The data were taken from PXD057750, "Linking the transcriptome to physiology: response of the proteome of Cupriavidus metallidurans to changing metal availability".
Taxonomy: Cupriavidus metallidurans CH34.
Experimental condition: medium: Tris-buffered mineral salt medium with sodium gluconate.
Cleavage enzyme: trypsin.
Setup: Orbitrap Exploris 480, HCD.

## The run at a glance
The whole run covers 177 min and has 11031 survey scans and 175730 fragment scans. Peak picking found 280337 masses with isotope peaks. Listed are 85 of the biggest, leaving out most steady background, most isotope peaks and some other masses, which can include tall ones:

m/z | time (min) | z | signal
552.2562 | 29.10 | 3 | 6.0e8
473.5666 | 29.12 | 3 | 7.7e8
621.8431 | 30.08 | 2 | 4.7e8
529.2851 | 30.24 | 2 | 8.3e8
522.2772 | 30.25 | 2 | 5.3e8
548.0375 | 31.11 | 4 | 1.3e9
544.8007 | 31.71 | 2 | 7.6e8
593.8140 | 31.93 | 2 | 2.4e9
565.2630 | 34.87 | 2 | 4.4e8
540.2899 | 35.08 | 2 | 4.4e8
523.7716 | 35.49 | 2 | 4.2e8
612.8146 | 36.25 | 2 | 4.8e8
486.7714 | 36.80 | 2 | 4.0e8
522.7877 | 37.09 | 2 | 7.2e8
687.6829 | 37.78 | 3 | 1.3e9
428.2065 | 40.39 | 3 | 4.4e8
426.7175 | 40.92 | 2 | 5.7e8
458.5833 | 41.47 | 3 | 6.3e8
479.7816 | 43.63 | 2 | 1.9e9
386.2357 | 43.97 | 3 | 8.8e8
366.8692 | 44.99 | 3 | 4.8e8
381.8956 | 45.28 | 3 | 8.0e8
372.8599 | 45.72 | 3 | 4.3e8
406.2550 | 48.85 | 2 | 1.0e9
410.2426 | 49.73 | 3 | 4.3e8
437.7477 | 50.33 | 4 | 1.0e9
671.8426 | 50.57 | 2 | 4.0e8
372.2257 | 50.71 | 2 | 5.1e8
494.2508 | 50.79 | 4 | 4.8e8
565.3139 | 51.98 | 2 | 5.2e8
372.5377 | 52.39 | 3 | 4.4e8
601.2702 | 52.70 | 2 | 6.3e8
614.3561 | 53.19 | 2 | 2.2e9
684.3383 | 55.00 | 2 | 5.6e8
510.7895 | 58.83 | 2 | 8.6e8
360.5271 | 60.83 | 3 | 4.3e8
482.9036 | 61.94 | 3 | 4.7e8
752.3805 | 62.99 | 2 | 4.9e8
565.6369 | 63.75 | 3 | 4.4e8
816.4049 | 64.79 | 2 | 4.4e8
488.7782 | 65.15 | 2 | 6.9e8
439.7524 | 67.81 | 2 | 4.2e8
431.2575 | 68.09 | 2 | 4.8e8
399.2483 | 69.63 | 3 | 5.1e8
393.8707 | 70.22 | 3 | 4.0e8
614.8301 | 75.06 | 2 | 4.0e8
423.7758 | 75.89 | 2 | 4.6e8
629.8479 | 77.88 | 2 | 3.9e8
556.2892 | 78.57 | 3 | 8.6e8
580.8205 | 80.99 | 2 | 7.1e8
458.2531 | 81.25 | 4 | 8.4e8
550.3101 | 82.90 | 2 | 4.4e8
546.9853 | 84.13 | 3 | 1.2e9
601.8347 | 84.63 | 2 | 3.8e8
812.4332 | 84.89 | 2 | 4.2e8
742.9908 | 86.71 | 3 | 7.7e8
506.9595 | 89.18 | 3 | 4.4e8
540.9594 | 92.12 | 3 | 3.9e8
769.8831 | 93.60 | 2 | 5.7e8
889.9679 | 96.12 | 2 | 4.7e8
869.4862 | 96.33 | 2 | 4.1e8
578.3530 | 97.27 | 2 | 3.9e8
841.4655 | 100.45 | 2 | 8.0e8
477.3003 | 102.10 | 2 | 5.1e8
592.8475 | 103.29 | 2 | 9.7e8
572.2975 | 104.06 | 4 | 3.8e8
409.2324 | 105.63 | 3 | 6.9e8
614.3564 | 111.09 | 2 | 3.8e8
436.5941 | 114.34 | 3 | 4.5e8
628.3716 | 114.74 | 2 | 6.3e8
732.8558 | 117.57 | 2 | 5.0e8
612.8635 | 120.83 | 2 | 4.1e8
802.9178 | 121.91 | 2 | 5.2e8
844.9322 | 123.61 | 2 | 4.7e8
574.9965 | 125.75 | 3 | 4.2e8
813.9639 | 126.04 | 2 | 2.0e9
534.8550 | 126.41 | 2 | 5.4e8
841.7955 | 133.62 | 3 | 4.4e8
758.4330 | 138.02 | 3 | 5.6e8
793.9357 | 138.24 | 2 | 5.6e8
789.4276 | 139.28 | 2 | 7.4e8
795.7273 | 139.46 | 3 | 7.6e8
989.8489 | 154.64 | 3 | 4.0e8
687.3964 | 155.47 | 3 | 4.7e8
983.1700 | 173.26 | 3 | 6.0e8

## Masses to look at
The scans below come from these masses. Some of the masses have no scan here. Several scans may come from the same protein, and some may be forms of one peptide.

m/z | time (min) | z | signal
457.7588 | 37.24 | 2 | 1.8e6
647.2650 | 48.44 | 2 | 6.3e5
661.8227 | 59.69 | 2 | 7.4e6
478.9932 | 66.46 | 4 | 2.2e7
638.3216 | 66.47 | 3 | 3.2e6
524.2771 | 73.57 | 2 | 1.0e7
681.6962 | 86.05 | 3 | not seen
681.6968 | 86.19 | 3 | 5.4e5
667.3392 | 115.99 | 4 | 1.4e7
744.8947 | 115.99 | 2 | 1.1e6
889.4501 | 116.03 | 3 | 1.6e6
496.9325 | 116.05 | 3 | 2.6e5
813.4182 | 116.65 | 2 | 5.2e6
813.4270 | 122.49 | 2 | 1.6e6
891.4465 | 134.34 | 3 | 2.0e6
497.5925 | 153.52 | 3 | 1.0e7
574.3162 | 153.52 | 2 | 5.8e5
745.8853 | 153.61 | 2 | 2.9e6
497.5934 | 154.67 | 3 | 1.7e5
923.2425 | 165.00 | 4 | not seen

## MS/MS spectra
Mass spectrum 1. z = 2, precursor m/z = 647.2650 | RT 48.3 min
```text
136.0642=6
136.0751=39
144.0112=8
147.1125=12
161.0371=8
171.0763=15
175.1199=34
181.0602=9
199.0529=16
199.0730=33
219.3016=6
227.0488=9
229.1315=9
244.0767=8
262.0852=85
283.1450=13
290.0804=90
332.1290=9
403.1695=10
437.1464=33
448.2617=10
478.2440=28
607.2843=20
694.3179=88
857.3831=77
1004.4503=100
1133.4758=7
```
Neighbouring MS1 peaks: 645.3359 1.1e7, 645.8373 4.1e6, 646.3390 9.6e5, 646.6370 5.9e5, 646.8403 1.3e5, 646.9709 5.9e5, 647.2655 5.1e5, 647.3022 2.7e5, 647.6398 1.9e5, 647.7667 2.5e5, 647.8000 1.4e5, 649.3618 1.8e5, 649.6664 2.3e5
Peaks accounted for:
- 175.1199: y_1
- 478.2440: y_4
- 607.2843: y_5
- 694.3179: y_6
- 857.3831: y_7
- 1004.4503: y_8
- 290.0804: b_2
- 437.1464: b_3
- 229.1315: y_2-17
- 262.0852: a_2
- 136.0751: imm Y
Candidate: C(cam)EFYSETMAR
ID confidence: near certain, 99%
Alternatives: nothing close
Protein: Molybdopterin oxidoreductase (Rmet_3151, Q1LIK3)

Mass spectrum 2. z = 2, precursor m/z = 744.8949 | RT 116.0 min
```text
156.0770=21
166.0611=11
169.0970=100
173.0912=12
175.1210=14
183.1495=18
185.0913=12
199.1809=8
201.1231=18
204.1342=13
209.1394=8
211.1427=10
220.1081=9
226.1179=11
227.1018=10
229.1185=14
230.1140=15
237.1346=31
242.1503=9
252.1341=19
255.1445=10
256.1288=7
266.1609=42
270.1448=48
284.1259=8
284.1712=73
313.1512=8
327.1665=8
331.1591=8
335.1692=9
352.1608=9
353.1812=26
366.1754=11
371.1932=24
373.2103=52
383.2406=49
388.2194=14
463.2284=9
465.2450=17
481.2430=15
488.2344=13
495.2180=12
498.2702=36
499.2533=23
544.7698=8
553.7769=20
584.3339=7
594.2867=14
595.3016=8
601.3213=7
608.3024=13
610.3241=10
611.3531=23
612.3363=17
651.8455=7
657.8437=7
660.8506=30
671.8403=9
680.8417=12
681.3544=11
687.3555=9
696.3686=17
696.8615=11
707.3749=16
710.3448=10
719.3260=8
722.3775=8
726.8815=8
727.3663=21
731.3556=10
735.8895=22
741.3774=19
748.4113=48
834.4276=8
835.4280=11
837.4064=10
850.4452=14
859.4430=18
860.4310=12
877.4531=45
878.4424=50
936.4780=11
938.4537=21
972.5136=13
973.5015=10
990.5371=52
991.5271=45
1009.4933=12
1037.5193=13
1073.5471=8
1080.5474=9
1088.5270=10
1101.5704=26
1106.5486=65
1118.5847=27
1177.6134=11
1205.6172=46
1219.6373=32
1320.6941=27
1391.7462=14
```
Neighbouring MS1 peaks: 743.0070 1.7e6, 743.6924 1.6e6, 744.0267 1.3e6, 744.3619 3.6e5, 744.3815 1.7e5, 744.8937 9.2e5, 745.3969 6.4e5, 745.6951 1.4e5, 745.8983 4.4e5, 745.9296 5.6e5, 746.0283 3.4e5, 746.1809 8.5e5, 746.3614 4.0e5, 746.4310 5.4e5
Peaks accounted for:
- 284.1712: y_2
- 383.2406: y_3
- 498.2702: y_4
- 611.3531: y_5
- 748.4113: y_6
- 877.4531: y_7
- 990.5371: y_8
- 1118.5847: y_9
- 1219.6373: y_10
- 610.3241: y_10^2
- 1320.6941: y_11
- 660.8506: y_11^2
- 696.3686: y_12^2
- 169.0970: b_2
- 270.1448: b_3
- 371.1932: b_4
- 499.2533: b_5
- 612.3363: b_6
- 741.3774: b_7
- 878.4424: b_8
- 991.5271: b_9
- 1106.5486: b_10
- 553.7769: b_10^2
- 1205.6172: b_11
- 671.8403: b_12^2
- 266.1609: y_2-18
- 859.4430: y_7-18
- 1101.5704: y_9-17
- 601.3213: y_10-18^2
- 651.8455: y_11-18^2
- 687.3555: y_12-18^2
- 252.1341: b_3-18
- 353.1812: b_4-18
- 481.2430: b_5-18
- 860.4310: b_8-18
- 973.5015: b_9-18
- 1088.5270: b_10-18
- 544.7698: b_10-18^2
- 242.1503: a_3
- 850.4452: a_8
- 735.8895: prec-18^2
- 173.0912: int AT
- 201.1231: int ID-28
- 209.1394: int VH-28
- 229.1185: int ID
- 230.1140: int TQ
- 237.1346: int VH
- 313.1512: int TTQ-18
- 331.1591: int TTQ
- 352.1608: int DVH
- 366.1754: int HID
- 465.2450: int HIDV
- 495.2180: int EHID
Candidate: PATTQLEHIDVHK
ID confidence: near certain, 99%
Alternatives: nothing close
Protein: Molybdopterin oxidoreductase (Rmet_3151, Q1LIK3)

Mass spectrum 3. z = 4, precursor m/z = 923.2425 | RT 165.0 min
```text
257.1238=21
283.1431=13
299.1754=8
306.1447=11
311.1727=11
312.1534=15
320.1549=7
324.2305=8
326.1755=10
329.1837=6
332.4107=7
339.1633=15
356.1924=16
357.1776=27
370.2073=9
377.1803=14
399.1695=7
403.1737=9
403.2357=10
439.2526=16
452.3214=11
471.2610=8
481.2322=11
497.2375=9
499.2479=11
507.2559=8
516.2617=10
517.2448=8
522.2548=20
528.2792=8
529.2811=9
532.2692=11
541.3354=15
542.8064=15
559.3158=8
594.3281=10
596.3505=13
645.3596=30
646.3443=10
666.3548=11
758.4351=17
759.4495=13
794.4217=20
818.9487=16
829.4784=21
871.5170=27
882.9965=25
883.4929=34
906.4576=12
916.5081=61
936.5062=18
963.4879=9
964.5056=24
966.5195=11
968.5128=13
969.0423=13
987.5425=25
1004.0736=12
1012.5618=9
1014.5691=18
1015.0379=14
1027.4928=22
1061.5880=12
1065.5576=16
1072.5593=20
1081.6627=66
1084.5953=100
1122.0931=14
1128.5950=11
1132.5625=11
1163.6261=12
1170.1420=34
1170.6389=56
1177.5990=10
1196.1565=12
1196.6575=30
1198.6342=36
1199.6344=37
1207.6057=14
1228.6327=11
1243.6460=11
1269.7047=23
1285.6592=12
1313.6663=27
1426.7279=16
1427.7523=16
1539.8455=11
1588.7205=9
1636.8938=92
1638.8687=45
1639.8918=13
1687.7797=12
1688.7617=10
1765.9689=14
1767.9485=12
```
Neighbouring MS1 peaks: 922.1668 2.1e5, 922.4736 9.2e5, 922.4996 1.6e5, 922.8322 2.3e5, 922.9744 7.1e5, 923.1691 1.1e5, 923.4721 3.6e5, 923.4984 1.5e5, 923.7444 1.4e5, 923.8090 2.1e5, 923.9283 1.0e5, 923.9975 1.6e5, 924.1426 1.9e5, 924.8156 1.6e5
Peaks accounted for:
- 596.3505: y_5
- 936.5062: y_8
- 1014.5691: y_18^2
- 1170.1420: y_21^2
- 1243.6460: y_22^2
- 499.2479: b_6
- 481.2322: b_6-18
- 594.3281: b_7-18
- 1198.6342: b_24-17^2
- 1170.6389: y_21^2 isotope
Candidate: EAAGGLLLSTSGFFPVDNAALQRPDLLPGWPNLPR
ID confidence: toss-up, 60%
Alternatives: something else (toss-up, 40%)
Protein: Molybdopterin oxidoreductase (Rmet_3151, Q1LIK3), if the peptide is right

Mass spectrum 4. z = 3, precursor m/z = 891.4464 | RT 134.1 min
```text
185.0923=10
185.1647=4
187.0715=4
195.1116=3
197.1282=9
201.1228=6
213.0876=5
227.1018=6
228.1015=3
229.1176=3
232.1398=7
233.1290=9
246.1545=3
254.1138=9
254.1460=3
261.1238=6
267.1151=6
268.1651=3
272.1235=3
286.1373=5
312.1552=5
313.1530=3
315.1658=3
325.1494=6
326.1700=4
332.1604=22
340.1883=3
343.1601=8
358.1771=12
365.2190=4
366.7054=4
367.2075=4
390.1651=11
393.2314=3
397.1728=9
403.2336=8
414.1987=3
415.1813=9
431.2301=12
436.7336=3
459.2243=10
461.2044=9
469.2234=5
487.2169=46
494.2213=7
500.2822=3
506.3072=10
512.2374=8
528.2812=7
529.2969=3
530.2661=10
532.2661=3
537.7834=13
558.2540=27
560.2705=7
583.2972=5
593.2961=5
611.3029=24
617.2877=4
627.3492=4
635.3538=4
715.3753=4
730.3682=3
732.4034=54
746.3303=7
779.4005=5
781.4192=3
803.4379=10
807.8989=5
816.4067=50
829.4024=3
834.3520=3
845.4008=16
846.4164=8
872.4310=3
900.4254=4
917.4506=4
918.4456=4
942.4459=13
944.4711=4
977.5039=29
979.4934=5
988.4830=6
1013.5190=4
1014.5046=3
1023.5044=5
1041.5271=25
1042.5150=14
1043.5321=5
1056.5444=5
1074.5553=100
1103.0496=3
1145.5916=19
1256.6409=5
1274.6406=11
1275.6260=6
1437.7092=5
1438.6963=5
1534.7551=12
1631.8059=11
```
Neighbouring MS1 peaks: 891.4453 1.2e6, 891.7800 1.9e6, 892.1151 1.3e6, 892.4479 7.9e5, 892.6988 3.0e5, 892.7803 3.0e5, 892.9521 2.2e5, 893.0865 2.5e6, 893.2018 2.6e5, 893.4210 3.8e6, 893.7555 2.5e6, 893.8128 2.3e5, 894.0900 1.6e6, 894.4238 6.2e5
Peaks accounted for:
- 246.1545: y_2
- 506.3072: y_4
- 635.3538: y_5
- 732.4034: y_6
- 366.7054: y_6^2
- 803.4379: y_7
- 977.5039: y_9
- 1074.5553: y_10
- 537.7834: y_10^2
- 1145.5916: y_11
- 1274.6406: y_12
- 1437.7092: y_13
- 1534.7551: y_14
- 1631.8059: y_15
- 816.4067: y_15^2
- 187.0715: b_2
- 415.1813: b_4
- 512.2374: b_5
- 611.3029: b_6
- 779.4005: b_8
- 942.4459: b_9
- 1041.5271: b_10
- 715.3753: y_6-17
- 436.7336: y_8-18^2
- 1056.5444: y_10-18
- 1256.6409: y_12-18
- 807.8989: y_15-17^2
- 397.1728: b_4-18
- 494.2213: b_5-18
- 593.2961: b_6-18
- 1023.5044: b_10-18
- 185.0923: int PS
- 195.1116: int PP
- 197.1282: int PV
- 201.1228: int LD-28
- 213.0876: int DP
- 227.1018: int PE
- 229.1176: int LD
- 233.1290: int PY-28
- 254.1138: int PSS-18
- 261.1238: int PY
- 268.1651: int VPA
- 272.1235: int PSS
- 286.1373: int GLD
- 312.1552: int DPV
- 326.1700: int LDP
- 332.1604: int PAY
- 340.1883: int PEL
- 343.1601: int APSS
- 358.1771: int PPY
- 365.2190: int PVPA
- 390.1651: int PYE
- 431.2301: int VPAY
- 461.2044: int PYEA
- 487.2169: int PPYE
- 528.2812: int PVPAY
- 558.2540: int PPYEA
- 627.3492: int PVPAYV
Candidate: EGLDPVPAYVPPYEAPSSAPELFAR
ID confidence: near certain, 99%
Alternatives: nothing close
Protein: Molybdopterin oxidoreductase (Rmet_3151, Q1LIK3)

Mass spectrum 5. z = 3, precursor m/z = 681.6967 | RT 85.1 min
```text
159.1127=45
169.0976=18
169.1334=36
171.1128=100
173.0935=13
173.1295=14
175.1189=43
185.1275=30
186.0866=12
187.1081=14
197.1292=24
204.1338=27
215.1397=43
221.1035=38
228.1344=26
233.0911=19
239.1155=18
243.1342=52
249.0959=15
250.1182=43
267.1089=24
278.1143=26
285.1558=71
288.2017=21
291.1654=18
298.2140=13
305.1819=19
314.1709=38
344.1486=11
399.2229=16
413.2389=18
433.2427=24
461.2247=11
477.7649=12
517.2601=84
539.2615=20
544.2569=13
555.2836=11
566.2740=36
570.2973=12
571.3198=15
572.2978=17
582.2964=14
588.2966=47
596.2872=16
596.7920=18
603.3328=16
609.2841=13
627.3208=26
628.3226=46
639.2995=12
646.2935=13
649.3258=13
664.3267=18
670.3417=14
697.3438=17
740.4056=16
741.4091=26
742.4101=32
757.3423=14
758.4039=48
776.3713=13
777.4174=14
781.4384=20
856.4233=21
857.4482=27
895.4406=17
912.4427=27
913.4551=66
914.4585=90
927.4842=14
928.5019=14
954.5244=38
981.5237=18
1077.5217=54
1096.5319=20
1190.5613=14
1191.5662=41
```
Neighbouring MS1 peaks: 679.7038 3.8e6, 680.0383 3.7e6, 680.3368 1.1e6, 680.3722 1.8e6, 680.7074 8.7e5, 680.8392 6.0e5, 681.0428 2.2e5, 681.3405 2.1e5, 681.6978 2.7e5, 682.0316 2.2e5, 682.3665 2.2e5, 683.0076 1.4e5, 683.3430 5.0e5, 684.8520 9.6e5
Peaks accounted for:
- 204.1338: y_2
- 291.1654: y_3
- 517.2601: y_5
- 588.2966: y_6
- 758.4039: y_8
- 954.5244: y_10
- 477.7649: y_10^2
- 243.1342: b_2
- 314.1709: b_3
- 413.2389: b_4
- 187.1081: y_2-17
- 670.3417: y_7-17
- 215.1397: a_2
- 298.2140: int VVV
- 399.2229: int EAVV
Candidate: IEAVVVYNSNPVAVAPESGK
ID confidence: very likely, 90%
Alternatives: nothing close
Protein: Molybdopterin oxidoreductase (Rmet_3151, Q1LIK3)

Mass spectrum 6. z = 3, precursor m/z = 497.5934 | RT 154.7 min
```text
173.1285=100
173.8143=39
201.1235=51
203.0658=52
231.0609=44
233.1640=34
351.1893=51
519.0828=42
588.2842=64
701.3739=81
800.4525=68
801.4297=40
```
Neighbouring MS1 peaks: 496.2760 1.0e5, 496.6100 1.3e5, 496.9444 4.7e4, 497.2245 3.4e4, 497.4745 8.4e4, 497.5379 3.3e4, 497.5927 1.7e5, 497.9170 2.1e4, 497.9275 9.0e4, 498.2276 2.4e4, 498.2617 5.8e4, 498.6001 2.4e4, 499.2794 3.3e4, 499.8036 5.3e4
Peaks accounted for:
- 588.2842: y_4
- 701.3739: y_5
- 351.1893: y_5^2
- 800.4525: y_6
- 231.0609: b_2
- 203.0658: a_2
- 173.1285: int TV-28
- 201.1235: int TV
Candidate: DDLFTVVLEHFR
ID confidence: very likely, 90%
Alternatives: nothing close
Protein: Molybdopterin oxidoreductase (Rmet_3151, Q1LIK3)

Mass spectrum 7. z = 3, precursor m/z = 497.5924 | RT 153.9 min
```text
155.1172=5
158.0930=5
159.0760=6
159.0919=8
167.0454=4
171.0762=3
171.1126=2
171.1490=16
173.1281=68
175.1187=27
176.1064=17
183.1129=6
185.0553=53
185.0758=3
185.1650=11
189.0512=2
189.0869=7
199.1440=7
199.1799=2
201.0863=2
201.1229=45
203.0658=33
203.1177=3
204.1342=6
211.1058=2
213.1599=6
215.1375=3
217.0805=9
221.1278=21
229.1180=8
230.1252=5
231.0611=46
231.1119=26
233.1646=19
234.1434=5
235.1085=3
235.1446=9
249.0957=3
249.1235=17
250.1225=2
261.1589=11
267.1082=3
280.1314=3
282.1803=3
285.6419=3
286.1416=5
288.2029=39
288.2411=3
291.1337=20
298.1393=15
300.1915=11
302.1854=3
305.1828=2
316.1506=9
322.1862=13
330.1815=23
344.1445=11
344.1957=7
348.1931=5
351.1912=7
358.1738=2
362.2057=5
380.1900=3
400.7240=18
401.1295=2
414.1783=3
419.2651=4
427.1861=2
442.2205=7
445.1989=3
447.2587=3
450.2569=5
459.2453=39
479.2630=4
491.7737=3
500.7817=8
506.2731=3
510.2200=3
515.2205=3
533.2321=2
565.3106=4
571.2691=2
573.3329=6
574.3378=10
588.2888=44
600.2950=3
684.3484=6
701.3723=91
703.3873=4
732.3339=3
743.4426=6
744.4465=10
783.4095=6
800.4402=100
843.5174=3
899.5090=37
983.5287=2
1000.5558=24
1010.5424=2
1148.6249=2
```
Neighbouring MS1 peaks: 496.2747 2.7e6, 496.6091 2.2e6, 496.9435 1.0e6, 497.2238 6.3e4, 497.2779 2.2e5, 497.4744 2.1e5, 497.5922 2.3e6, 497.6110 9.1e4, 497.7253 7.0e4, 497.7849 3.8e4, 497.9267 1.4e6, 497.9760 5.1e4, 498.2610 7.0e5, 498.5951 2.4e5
Same precursor as scan 6. Recurring here: scan 6's b_2, y_4, y_5, y_5^2 and y_6.
Peaks accounted for:
- 175.1187: y_1
- 322.1862: y_2
- 459.2453: y_3
- 230.1252: y_3^2
- 588.2888: y_4
- 701.3723: y_5
- 351.1912: y_5^2
- 800.4402: y_6
- 400.7240: y_6^2
- 899.5090: y_7
- 450.2569: y_7^2
- 1000.5558: y_8
- 500.7817: y_8^2
- 231.0611: b_2
- 344.1445: b_3
- 158.0930: y_1-17
- 442.2205: y_3-17
- 285.6419: y_4-18^2
- 684.3484: y_5-17
- 783.4095: y_6-17
- 983.5287: y_8-17
- 491.7737: y_8-18^2
- 565.3106: y_9-18^2
- 203.0658: a_2
- 316.1506: a_3
- 171.1490: int VV-28
- 173.1281: int TV-28
- 183.1129: int TV-18
- 185.1650: int VL-28
- 199.1440: int VV
- 201.1229: int TV
- 213.1599: int VL
- 221.1278: int FT-28
- 229.1180: int DL
- 231.1119: int FT-18
- 233.1646: int LF-28
- 249.0957: int EH-18
- 249.1235: int FT
- 261.1589: int LF
- 267.1082: int EH
- 282.1803: int TVV-18
- 300.1915: int TVV
- 330.1815: int FTV-18
- 344.1957: int LFT-18
- 348.1931: int FTV
- 362.2057: int LFT
- 380.1900: int LEH
- 414.1783: int EHF
- 447.2587: int FTVV
- 479.2630: int VLEH
Candidate: DDLFTVVLEHFR
ID confidence: near certain, 99%
Alternatives: nothing close
Protein: Molybdopterin oxidoreductase (Rmet_3151, Q1LIK3)

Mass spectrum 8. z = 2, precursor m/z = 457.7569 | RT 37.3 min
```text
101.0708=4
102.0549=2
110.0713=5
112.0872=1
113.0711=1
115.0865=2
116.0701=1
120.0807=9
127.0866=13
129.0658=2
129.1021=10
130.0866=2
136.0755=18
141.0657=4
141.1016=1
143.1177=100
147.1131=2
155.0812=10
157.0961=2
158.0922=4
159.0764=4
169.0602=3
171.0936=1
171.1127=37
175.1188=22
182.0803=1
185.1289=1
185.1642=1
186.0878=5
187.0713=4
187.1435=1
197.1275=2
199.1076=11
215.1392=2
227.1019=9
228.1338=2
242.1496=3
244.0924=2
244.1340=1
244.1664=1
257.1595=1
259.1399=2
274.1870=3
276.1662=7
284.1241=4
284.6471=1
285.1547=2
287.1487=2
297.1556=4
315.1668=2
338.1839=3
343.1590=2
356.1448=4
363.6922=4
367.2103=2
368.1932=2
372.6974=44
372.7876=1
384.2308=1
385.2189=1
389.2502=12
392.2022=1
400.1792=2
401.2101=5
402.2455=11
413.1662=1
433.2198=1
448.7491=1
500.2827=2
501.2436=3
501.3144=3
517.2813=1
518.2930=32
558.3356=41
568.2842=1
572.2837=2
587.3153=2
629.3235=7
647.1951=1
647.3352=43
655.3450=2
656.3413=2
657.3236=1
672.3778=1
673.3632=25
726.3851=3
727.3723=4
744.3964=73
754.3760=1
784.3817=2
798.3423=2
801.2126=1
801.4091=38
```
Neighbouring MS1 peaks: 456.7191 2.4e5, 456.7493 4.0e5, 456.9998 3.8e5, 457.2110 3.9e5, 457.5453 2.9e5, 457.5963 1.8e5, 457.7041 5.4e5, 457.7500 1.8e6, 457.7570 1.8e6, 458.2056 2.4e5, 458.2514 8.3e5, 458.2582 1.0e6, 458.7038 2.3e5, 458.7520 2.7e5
Peaks accounted for:
- 175.1188: y_1
- 274.1870: y_2
- 402.2455: y_3
- 501.3144: y_4
- 558.3356: y_5
- 673.3632: y_6
- 744.3964: y_7
- 171.1127: b_2
- 242.1496: b_3
- 158.0922: y_1-17
- 257.1595: y_2-17
- 385.2189: y_3-17
- 656.3413: y_6-17
- 727.3723: y_7-17
- 143.1177: a_2
- 448.7491: prec-18^2
- 129.1021: int GV-28
- 157.0961: int GV
- 159.0764: int AN(deam)-28
- 185.1289: int IA
- 187.0713: int AN(deam)
- 228.1338: int VQ
- 244.0924: int AN(deam)G
- 285.1547: int GVQ
- 343.1590: int AN(deam)GV
- 400.1792: int N(deam)GVQ
- 101.0708: imm Q
- 112.0872: imm R-17
Candidate: GIAN(deam)GVQVR
ID confidence: near certain, 99%
Alternatives: nothing close
Protein: Molybdopterin oxidoreductase (Rmet_3151, Q1LIK3)

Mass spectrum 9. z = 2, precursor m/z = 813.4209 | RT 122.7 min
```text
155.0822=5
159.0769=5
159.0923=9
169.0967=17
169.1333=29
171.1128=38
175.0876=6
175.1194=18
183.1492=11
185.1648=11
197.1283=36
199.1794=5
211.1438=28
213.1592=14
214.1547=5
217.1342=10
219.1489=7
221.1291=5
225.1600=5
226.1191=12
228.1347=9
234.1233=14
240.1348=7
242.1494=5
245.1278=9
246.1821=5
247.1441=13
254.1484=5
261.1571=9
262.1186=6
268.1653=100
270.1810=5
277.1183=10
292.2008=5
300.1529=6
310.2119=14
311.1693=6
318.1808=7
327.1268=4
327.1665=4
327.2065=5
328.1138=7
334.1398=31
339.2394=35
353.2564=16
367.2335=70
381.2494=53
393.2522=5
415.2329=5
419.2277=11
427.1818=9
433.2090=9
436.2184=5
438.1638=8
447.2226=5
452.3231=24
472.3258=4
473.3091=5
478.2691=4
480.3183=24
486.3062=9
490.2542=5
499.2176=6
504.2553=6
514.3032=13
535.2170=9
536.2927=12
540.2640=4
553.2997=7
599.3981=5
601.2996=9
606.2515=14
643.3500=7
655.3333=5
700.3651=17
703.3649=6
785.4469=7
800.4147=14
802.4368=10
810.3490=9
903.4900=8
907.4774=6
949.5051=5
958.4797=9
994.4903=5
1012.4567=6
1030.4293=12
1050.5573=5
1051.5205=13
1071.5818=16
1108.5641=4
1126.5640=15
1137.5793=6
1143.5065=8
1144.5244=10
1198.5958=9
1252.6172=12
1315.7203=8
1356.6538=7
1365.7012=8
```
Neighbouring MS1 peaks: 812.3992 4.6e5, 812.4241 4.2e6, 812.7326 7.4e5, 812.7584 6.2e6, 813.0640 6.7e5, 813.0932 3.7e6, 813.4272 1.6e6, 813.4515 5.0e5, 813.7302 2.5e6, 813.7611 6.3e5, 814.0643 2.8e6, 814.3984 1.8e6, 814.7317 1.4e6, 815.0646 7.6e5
Peaks accounted for:
- 175.1194: y_1
- 490.2542: y_4
- 703.3649: y_6
- 802.4368: y_7
- 949.5051: y_8
- 1050.5573: y_9
- 1137.5793: y_10
- 262.1186: b_2
- 234.1233: a_2
Candidate: NFLNSTFVNVDSLR
ID confidence: very likely, 90%
Alternatives: nothing close
Protein: Molybdopterin oxidoreductase (Rmet_3151, Q1LIK3)

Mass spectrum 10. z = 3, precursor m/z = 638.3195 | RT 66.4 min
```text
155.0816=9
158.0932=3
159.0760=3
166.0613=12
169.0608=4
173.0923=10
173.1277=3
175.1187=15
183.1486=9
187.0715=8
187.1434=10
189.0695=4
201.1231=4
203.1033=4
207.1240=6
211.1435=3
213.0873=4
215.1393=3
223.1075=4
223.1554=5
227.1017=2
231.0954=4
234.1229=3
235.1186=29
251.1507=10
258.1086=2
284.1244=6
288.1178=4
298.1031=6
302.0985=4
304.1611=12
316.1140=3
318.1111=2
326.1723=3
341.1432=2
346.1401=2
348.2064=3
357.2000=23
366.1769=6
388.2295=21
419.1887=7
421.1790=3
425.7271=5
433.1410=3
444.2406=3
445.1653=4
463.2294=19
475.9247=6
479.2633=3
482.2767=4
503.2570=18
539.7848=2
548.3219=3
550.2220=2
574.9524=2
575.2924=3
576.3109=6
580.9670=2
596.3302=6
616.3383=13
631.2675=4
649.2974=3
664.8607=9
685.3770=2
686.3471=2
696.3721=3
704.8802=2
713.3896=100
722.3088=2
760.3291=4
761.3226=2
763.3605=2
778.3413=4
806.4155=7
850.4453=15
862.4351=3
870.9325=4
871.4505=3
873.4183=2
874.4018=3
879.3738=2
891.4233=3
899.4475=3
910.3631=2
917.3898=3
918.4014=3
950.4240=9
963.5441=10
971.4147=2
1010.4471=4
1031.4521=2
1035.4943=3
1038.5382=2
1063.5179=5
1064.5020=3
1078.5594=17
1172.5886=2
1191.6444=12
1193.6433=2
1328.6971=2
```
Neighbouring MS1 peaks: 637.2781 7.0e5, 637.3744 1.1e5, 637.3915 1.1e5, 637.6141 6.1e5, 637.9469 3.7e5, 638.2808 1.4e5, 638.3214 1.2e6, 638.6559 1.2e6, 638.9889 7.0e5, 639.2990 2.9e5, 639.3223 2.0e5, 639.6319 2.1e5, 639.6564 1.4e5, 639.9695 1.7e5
Peaks accounted for:
- 175.1187: y_1
- 388.2295: y_4
- 503.2570: y_5
- 616.3383: y_6
- 713.3896: y_7
- 357.2000: y_7^2
- 850.4453: y_8
- 425.7271: y_8^2
- 963.5441: y_9
- 482.2767: y_9^2
- 1078.5594: y_10
- 539.7848: y_10^2
- 1191.6444: y_11
- 596.3302: y_11^2
- 1328.6971: y_12
- 664.8607: y_12^2
- 806.4155: y_15^2
- 870.9325: y_16^2
- 173.0923: b_2
- 722.3088: b_7
- 950.4240: b_9
- 1063.5179: b_10
- 763.3605: b_14^2
- 158.0932: y_1-17
- 696.3721: y_7-17
- 704.8802: y_13-17^2
- 862.4351: y_16-17^2
- 155.0816: b_2-18
- 284.1244: b_3-18
- 341.1432: b_4-18
- 159.0760: int EG-28
- 169.0608: int EG-18
- 183.1486: int PL-28
- 187.0715: int EG
- 203.1033: int TE-28
- 207.1240: int PH-28
- 211.1435: int PL
- 213.0873: int TE-18
- 223.1554: int HL-28
- 227.1017: int EP
- 231.0954: int TE
- 235.1186: int PH
- 251.1507: int HL
- 258.1086: int DAA
- 288.1178: int TEG
- 298.1031: int EGE-18
- 316.1140: int EGE
- 326.1723: int PLD
- 366.1769: int HLD
- 421.1790: int GEPH
- 463.2294: int PHLD
- 479.2633: int HLDI
- 576.3109: int PHLDI
Candidate: ATEGEPHLDIHPLDAAAR
ID confidence: near certain, 99%
Alternatives: nothing close
Protein: Molybdopterin oxidoreductase (Rmet_3151, Q1LIK3)

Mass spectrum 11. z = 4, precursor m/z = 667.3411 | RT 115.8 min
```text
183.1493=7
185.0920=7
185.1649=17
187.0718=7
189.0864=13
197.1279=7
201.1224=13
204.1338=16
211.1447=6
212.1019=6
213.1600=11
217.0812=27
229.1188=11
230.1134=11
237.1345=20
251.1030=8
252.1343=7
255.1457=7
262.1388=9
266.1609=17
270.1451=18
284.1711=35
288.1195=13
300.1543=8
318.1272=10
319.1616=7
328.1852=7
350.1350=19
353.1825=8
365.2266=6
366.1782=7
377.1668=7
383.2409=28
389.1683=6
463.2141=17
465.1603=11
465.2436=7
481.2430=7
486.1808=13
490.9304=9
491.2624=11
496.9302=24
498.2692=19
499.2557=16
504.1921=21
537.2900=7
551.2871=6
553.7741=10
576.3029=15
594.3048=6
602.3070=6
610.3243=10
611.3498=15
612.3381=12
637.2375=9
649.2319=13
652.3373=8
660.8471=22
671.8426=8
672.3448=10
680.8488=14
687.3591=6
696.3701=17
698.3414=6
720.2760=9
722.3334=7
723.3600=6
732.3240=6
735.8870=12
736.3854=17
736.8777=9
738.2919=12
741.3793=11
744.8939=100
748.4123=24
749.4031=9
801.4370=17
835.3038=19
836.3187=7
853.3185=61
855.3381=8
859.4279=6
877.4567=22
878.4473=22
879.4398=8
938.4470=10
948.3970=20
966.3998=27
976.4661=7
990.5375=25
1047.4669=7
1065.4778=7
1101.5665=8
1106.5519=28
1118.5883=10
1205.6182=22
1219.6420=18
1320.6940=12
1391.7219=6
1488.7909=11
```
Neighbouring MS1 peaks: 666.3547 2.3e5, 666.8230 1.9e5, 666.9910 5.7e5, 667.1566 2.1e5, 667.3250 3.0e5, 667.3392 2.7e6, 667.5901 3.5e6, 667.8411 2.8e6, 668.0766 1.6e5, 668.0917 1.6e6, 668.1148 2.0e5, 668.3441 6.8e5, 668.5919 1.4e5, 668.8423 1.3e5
Compared with scan 2, this peptide measures about 1177.56 Da heavier. The two peak together, so the shorter may have broken off the longer in the ion source. The peaks in common include scan 2's y_7, y_8, y_9, y_10, y_10^2, y_11, y_11^2 and y_12^2.
Peaks accounted for:
- 284.1711: y_2
- 383.2409: y_3
- 498.2692: y_4
- 611.3498: y_5
- 748.4123: y_6
- 877.4567: y_7
- 990.5375: y_8
- 1118.5883: y_9
- 1219.6420: y_10
- 610.3243: y_10^2
- 1320.6940: y_11
- 660.8471: y_11^2
- 1391.7219: y_12
- 696.3701: y_12^2
- 1488.7909: y_13
- 744.8939: y_13^2
- 496.9302: y_13^3
- 801.4370: y_14^2
- 217.0812: b_2
- 318.1272: b_3
- 389.1683: b_4
- 504.1921: b_5
- 738.2919: b_7
- 853.3185: b_8
- 966.3998: b_9
- 1065.4778: b_10
- 266.1609: y_2-18
- 365.2266: y_3-18
- 481.2430: y_4-17
- 859.4279: y_7-18
- 1101.5665: y_9-17
- 551.2871: y_9-17^2
- 652.3373: y_11-17^2
- 687.3591: y_12-18^2
- 735.8870: y_13-18^2
- 736.3854: y_13-17^2
- 486.1808: b_5-18
- 720.2760: b_7-18
- 835.3038: b_8-18
- 948.3970: b_9-18
- 1047.4669: b_10-18
- 189.0864: a_2
- 183.1493: int LP-28
- 185.1649: int IV-28
- 187.0718: int AD
- 201.1224: int DI-28
- 211.1447: int LP
- 212.1019: int TQ-18
- 213.1600: int IV
- 229.1188: int DI
- 230.1134: int TQ
- 237.1345: int VH
- 252.1343: int PAT-18
- 270.1451: int PAT
- 288.1195: int DTA
- 300.1543: int ADI
- 328.1852: int DIV
- 350.1350: int ADY
- 366.1782: int HID
- 465.1603: int DYAD
- 465.2436: int HIDV
- 612.3381: int PATTQL
Candidate: TDTADYADIVLPATTQLEHIDVHK
ID confidence: near certain, 99%
Alternatives: nothing close
Protein: Molybdopterin oxidoreductase (Rmet_3151, Q1LIK3)

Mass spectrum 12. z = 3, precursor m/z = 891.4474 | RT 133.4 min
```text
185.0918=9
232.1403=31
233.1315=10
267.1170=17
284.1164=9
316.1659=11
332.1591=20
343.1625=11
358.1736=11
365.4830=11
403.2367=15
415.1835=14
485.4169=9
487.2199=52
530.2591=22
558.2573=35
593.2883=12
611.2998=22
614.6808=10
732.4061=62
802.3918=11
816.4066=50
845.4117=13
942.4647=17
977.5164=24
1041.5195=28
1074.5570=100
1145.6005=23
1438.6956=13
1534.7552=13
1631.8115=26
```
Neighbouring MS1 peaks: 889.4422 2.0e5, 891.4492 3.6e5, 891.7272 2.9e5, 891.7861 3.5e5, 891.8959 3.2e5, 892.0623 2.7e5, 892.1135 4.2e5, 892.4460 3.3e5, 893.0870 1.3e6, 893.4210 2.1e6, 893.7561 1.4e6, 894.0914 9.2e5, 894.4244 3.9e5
Same precursor as scan 4. Recurring here: that scan's b_10, y_6, y_9, y_10, y_11, y_14, y_15 and y_15^2.
Peaks accounted for:
- 732.4061: y_6
- 977.5164: y_9
- 1074.5570: y_10
- 1145.6005: y_11
- 1534.7552: y_14
- 1631.8115: y_15
- 816.4066: y_15^2
- 415.1835: b_4
- 611.2998: b_6
- 942.4647: b_9
- 1041.5195: b_10
- 593.2883: b_6-18
- 185.0918: int PS
- 332.1591: int PAY
- 343.1625: int APSS
- 487.2199: int PPYE
- 558.2573: int PPYEA
Candidate: EGLDPVPAYVPPYEAPSSAPELFAR
ID confidence: very likely, 90%
Alternatives: nothing close
Protein: Molybdopterin oxidoreductase (Rmet_3151, Q1LIK3)

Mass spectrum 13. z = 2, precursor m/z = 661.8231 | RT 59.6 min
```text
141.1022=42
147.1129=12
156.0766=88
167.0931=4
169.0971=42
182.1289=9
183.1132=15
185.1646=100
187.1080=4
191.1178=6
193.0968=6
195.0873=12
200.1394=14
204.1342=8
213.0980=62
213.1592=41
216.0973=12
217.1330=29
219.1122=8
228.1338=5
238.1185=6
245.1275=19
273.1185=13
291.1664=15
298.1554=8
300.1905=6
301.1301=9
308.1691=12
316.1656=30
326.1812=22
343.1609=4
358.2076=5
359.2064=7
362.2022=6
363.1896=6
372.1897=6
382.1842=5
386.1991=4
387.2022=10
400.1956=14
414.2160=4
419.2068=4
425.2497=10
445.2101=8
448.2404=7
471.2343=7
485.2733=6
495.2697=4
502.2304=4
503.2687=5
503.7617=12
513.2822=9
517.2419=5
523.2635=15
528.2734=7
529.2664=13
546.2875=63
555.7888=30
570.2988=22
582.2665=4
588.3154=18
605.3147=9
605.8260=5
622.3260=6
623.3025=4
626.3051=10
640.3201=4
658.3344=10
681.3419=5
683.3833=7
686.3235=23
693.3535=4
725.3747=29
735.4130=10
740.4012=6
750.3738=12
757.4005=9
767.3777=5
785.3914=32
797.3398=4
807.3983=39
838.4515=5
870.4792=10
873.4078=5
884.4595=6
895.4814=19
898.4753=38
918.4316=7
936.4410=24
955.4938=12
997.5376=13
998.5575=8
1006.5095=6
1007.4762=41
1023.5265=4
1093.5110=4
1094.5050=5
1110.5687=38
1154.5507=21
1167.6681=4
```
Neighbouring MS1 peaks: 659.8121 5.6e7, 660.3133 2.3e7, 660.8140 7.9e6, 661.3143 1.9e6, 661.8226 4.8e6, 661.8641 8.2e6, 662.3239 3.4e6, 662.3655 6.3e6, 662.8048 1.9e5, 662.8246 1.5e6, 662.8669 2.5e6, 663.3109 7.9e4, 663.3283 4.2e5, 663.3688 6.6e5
Peaks accounted for:
- 147.1129: y_1
- 204.1342: y_2
- 291.1664: y_3
- 362.2022: y_4
- 546.2875: y_6
- 693.3535: y_7
- 750.3738: y_8
- 807.3983: y_9
- 936.4410: y_10
- 1007.4762: y_11
- 1154.5507: y_12
- 626.3051: y_13^2
- 169.0971: b_2
- 316.1656: b_3
- 387.2022: b_4
- 187.1080: y_2-17
- 528.2734: y_6-18
- 529.2664: y_6-17
- 918.4316: y_10-18
- 298.1554: b_3-18
- 141.1022: a_2
- 359.2064: a_4
- 216.0973: int ASG
- 343.1609: int PSAS
- 445.2101: int PFAE
- 502.2304: int PFAEG
Candidate: APFAEGGFPSASGK
ID confidence: near certain, 99%
Alternatives: nothing close
Protein: Molybdopterin oxidoreductase (Rmet_3151, Q1LIK3)

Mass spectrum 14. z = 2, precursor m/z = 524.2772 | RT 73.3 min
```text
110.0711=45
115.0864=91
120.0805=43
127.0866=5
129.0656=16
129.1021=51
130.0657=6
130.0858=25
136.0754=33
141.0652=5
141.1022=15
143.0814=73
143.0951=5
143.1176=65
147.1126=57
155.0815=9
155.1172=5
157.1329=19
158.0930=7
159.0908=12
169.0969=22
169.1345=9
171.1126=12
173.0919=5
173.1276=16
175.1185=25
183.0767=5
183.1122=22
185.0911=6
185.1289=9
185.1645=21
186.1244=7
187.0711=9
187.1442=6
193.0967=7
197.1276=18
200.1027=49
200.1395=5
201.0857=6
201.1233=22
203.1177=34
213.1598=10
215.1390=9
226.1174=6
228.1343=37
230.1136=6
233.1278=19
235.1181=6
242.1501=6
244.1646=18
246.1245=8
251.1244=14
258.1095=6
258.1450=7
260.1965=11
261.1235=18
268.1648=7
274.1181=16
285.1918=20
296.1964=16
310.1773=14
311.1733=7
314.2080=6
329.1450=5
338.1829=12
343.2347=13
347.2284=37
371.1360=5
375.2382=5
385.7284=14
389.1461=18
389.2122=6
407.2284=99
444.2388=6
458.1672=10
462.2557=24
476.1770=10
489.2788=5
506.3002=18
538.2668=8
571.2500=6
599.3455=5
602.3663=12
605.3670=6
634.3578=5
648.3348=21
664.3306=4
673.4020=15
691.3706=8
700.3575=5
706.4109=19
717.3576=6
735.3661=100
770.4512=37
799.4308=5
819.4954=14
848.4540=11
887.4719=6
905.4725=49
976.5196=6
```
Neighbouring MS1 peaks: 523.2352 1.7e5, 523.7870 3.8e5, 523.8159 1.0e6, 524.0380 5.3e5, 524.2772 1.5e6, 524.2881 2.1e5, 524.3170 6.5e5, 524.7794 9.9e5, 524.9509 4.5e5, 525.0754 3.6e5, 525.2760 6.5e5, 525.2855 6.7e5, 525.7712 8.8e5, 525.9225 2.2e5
Peaks accounted for:
- 147.1126: y_1
- 260.1965: y_2
- 347.2284: y_3
- 462.2557: y_4
- 648.3348: y_5
- 735.3661: y_6
- 848.4540: y_7
- 905.4725: y_8
- 143.0814: b_2
- 200.1027: b_3
- 129.1021: y_1-18
- 130.0858: y_1-17
- 717.3576: y_6-18
- 115.0864: a_2
- 242.1501: int AGI
- 258.1450: int GIS
- 371.1360: int SWD-18
- 389.1461: int SWD
- 476.1770: int SWDS
- 159.0908: imm W
Candidate: AAGISWDSLK
ID confidence: near certain, 99%
Alternatives: nothing close
Protein: Molybdopterin oxidoreductase (Rmet_3151, Q1LIK3)
Apparently also in the isolation window: GAVLTVVPYK (2+), giving b_2 129.0656, b_3 228.1343, y_2 310.1773, y_3 407.2284, y_4 506.3002, y_5 605.3670, y_6 706.4109, y_7 819.4954

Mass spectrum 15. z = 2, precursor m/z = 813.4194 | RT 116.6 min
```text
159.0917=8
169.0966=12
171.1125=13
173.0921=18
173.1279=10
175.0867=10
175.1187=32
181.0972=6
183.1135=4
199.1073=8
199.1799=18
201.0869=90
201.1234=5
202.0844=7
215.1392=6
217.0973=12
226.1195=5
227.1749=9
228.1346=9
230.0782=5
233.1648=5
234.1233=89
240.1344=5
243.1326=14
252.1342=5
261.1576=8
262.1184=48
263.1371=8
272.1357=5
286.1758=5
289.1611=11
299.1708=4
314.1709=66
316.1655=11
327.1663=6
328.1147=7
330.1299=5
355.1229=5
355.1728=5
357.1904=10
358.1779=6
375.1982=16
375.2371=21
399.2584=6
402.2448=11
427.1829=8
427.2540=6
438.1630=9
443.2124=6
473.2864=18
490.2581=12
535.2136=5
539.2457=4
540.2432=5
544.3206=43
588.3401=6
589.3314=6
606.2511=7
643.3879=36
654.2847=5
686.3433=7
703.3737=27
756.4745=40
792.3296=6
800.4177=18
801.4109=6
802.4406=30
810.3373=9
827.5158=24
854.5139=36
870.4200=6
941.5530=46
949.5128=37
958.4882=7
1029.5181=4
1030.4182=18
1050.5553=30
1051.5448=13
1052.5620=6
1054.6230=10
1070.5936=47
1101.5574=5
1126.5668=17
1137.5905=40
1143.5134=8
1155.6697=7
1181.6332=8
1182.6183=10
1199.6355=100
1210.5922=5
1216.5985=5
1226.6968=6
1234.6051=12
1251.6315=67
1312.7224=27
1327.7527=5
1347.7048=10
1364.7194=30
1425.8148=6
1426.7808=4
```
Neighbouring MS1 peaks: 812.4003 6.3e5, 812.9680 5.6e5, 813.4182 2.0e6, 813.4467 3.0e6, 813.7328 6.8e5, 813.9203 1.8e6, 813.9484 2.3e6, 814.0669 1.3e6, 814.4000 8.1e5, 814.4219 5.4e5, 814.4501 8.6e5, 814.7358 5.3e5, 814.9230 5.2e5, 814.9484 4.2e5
Same precursor as scan 9, but 6 min earlier. Shared peaks include scan 9's b_2, y_1, y_4, y_6, y_7, y_8, y_9 and y_10.
Peaks accounted for:
- 175.1187: y_1
- 375.2371: y_3
- 490.2581: y_4
- 589.3314: y_5
- 703.3737: y_6
- 802.4406: y_7
- 949.5128: y_8
- 1050.5553: y_9
- 1137.5905: y_10
- 1251.6315: y_11
- 1364.7194: y_12
- 262.1184: b_2
- 375.1982: b_3
- 686.3433: y_6-17
- 1234.6051: y_11-17
- 357.1904: b_3-18
- 358.1779: b_3-17
- 234.1233: a_2
Candidate: NFLNSTFVNVDSLR
ID confidence: near certain, 99%
Alternatives: nothing close
Protein: Molybdopterin oxidoreductase (Rmet_3151, Q1LIK3)
Apparently also in the isolation window: AELIEENALVAALNR (2+), giving b_2 201.0869, y_2 289.1611, b_3 314.1709, y_3 402.2448, b_4 427.2540, y_4 473.2864, y_5 544.3206, y_6 643.3879, y_7 756.4745, b_8 870.4200, y_9 941.5530, y_10 1070.5936, y_11 1199.6355, y_12 1312.7224

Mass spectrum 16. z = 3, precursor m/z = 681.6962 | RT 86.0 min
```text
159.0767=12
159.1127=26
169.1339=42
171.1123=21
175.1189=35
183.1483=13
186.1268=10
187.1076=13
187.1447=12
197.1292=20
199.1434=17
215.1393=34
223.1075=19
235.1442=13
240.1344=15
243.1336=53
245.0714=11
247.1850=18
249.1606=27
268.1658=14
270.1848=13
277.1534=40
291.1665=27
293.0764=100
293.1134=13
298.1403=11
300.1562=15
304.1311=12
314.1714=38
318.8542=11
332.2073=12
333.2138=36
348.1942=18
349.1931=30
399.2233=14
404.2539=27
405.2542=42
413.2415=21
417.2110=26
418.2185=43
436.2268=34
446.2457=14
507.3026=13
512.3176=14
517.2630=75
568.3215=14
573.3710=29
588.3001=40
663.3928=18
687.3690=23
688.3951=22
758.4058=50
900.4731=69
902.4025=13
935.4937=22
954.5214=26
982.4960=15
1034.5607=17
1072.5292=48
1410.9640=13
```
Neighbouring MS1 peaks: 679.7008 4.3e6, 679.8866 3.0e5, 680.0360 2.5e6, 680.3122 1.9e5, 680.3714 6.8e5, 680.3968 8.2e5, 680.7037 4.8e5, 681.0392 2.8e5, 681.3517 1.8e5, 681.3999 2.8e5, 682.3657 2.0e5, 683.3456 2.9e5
Same precursor as scan 5. The peaks in common include scan 5's b_2, b_3, b_4, y_3, y_5, y_6, y_8 and y_10.
Peaks accounted for:
- 291.1665: y_3
- 517.2630: y_5
- 588.3001: y_6
- 687.3690: y_7
- 758.4058: y_8
- 954.5214: y_10
- 243.1336: b_2
- 314.1714: b_3
- 413.2415: b_4
- 187.1076: y_2-17
- 1072.5292: b_10-17
- 215.1393: a_2
- 268.1658: int PVA
- 298.1403: int APE
- 300.1562: int EAV
- 399.2233: int EAVV
Candidate: IEAVVVYNSNPVAVAPESGK
ID confidence: near certain, 99%
Alternatives: nothing close
Protein: Molybdopterin oxidoreductase (Rmet_3151, Q1LIK3)

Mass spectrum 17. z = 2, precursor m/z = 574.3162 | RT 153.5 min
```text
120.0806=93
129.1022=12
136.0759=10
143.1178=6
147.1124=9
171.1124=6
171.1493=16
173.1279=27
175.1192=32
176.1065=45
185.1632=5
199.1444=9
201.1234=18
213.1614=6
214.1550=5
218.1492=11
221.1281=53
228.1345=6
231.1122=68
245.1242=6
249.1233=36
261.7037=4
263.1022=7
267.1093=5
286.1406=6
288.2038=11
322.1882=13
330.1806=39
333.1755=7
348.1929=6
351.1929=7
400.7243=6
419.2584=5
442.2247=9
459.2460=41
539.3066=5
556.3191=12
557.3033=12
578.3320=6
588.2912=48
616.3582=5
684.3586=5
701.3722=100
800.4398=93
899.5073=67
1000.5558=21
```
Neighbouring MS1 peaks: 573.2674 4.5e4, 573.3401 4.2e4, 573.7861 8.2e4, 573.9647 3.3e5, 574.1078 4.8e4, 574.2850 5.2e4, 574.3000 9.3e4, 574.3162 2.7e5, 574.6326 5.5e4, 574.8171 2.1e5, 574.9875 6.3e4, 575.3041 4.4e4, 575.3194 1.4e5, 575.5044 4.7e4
Compared with scan 7, this peptide measures about 343.14 Da lighter. The two peak together, so the shorter may have broken off the longer in the ion source. Recurring here: that scan's y_3, y_4, y_5, y_5^2, y_6, y_6^2, y_7 and y_8.
Peaks accounted for:
- 175.1192: y_1
- 322.1882: y_2
- 459.2460: y_3
- 588.2912: y_4
- 701.3722: y_5
- 351.1929: y_5^2
- 800.4398: y_6
- 400.7243: y_6^2
- 899.5073: y_7
- 1000.5558: y_8
- 249.1233: b_2
- 348.1929: b_3
- 442.2247: y_3-17
- 231.1122: b_2-18
- 330.1806: b_3-18
- 221.1281: a_2
- 171.1493: int VV-28
- 173.1279: int TV-28
- 185.1632: int VL-28
- 199.1444: int VV
- 201.1234: int TV
- 213.1614: int VL
- 267.1093: int EH
- 120.0806: imm F
Candidate: FTVVLEHFR
ID confidence: near certain, 99%
Alternatives: nothing close
Protein: Molybdopterin oxidoreductase (Rmet_3151, Q1LIK3)

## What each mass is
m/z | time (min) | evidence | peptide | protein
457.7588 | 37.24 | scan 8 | GIAN(deam)GVQVR | Molybdopterin oxidoreductase (Q1LIK3)
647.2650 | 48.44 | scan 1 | C(cam)EFYSETMAR | Molybdopterin oxidoreductase (Q1LIK3)
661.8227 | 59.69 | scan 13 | APFAEGGFPSASGK | Molybdopterin oxidoreductase (Q1LIK3)
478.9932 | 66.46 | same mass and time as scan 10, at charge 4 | ATEGEPHLDIHPLDAAAR | Molybdopterin oxidoreductase (Q1LIK3)
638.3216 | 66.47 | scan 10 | ATEGEPHLDIHPLDAAAR | Molybdopterin oxidoreductase (Q1LIK3)
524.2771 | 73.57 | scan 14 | AAGISWDSLK | Molybdopterin oxidoreductase (Q1LIK3)
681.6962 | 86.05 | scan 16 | IEAVVVYNSNPVAVAPESGK | Molybdopterin oxidoreductase (Q1LIK3)
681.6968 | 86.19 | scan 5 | IEAVVVYNSNPVAVAPESGK | Molybdopterin oxidoreductase (Q1LIK3)
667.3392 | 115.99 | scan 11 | TDTADYADIVLPATTQLEHIDVHK | Molybdopterin oxidoreductase (Q1LIK3)
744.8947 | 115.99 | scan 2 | PATTQLEHIDVHK | Molybdopterin oxidoreductase (Q1LIK3)
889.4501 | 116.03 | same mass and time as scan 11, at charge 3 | TDTADYADIVLPATTQLEHIDVHK | Molybdopterin oxidoreductase (Q1LIK3)
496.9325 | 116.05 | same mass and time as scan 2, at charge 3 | PATTQLEHIDVHK | Molybdopterin oxidoreductase (Q1LIK3)
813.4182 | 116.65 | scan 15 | NFLNSTFVNVDSLR | Molybdopterin oxidoreductase (Q1LIK3)
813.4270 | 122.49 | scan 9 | NFLNSTFVNVDSLR | Molybdopterin oxidoreductase (Q1LIK3)
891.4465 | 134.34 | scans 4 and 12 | EGLDPVPAYVPPYEAPSSAPELFAR | Molybdopterin oxidoreductase (Q1LIK3)
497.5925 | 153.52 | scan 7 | DDLFTVVLEHFR | Molybdopterin oxidoreductase (Q1LIK3)
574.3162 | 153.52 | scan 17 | FTVVLEHFR | Molybdopterin oxidoreductase (Q1LIK3)
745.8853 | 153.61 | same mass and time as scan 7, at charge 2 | DDLFTVVLEHFR | Molybdopterin oxidoreductase (Q1LIK3)
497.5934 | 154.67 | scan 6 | DDLFTVVLEHFR | Molybdopterin oxidoreductase (Q1LIK3)
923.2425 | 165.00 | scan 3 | EAAGGLLLSTSGFFPVDNAALQRPDLLPGWPNLPR (uncertain) | Molybdopterin oxidoreductase (Q1LIK3), if the peptide is right

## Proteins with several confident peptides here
- Scans 1, 2, 4, 5, 6, 7, 8, 9, 10, 11, 12, 13, 14, 15, 16 and 17: 12 peptides of Molybdopterin oxidoreductase (Rmet_3151, Q1LIK3). These scans cover residues 384-403, 411-446, 506-515, 527-575 and 587-627 of its 701 residues. Scan 3 may belong here too.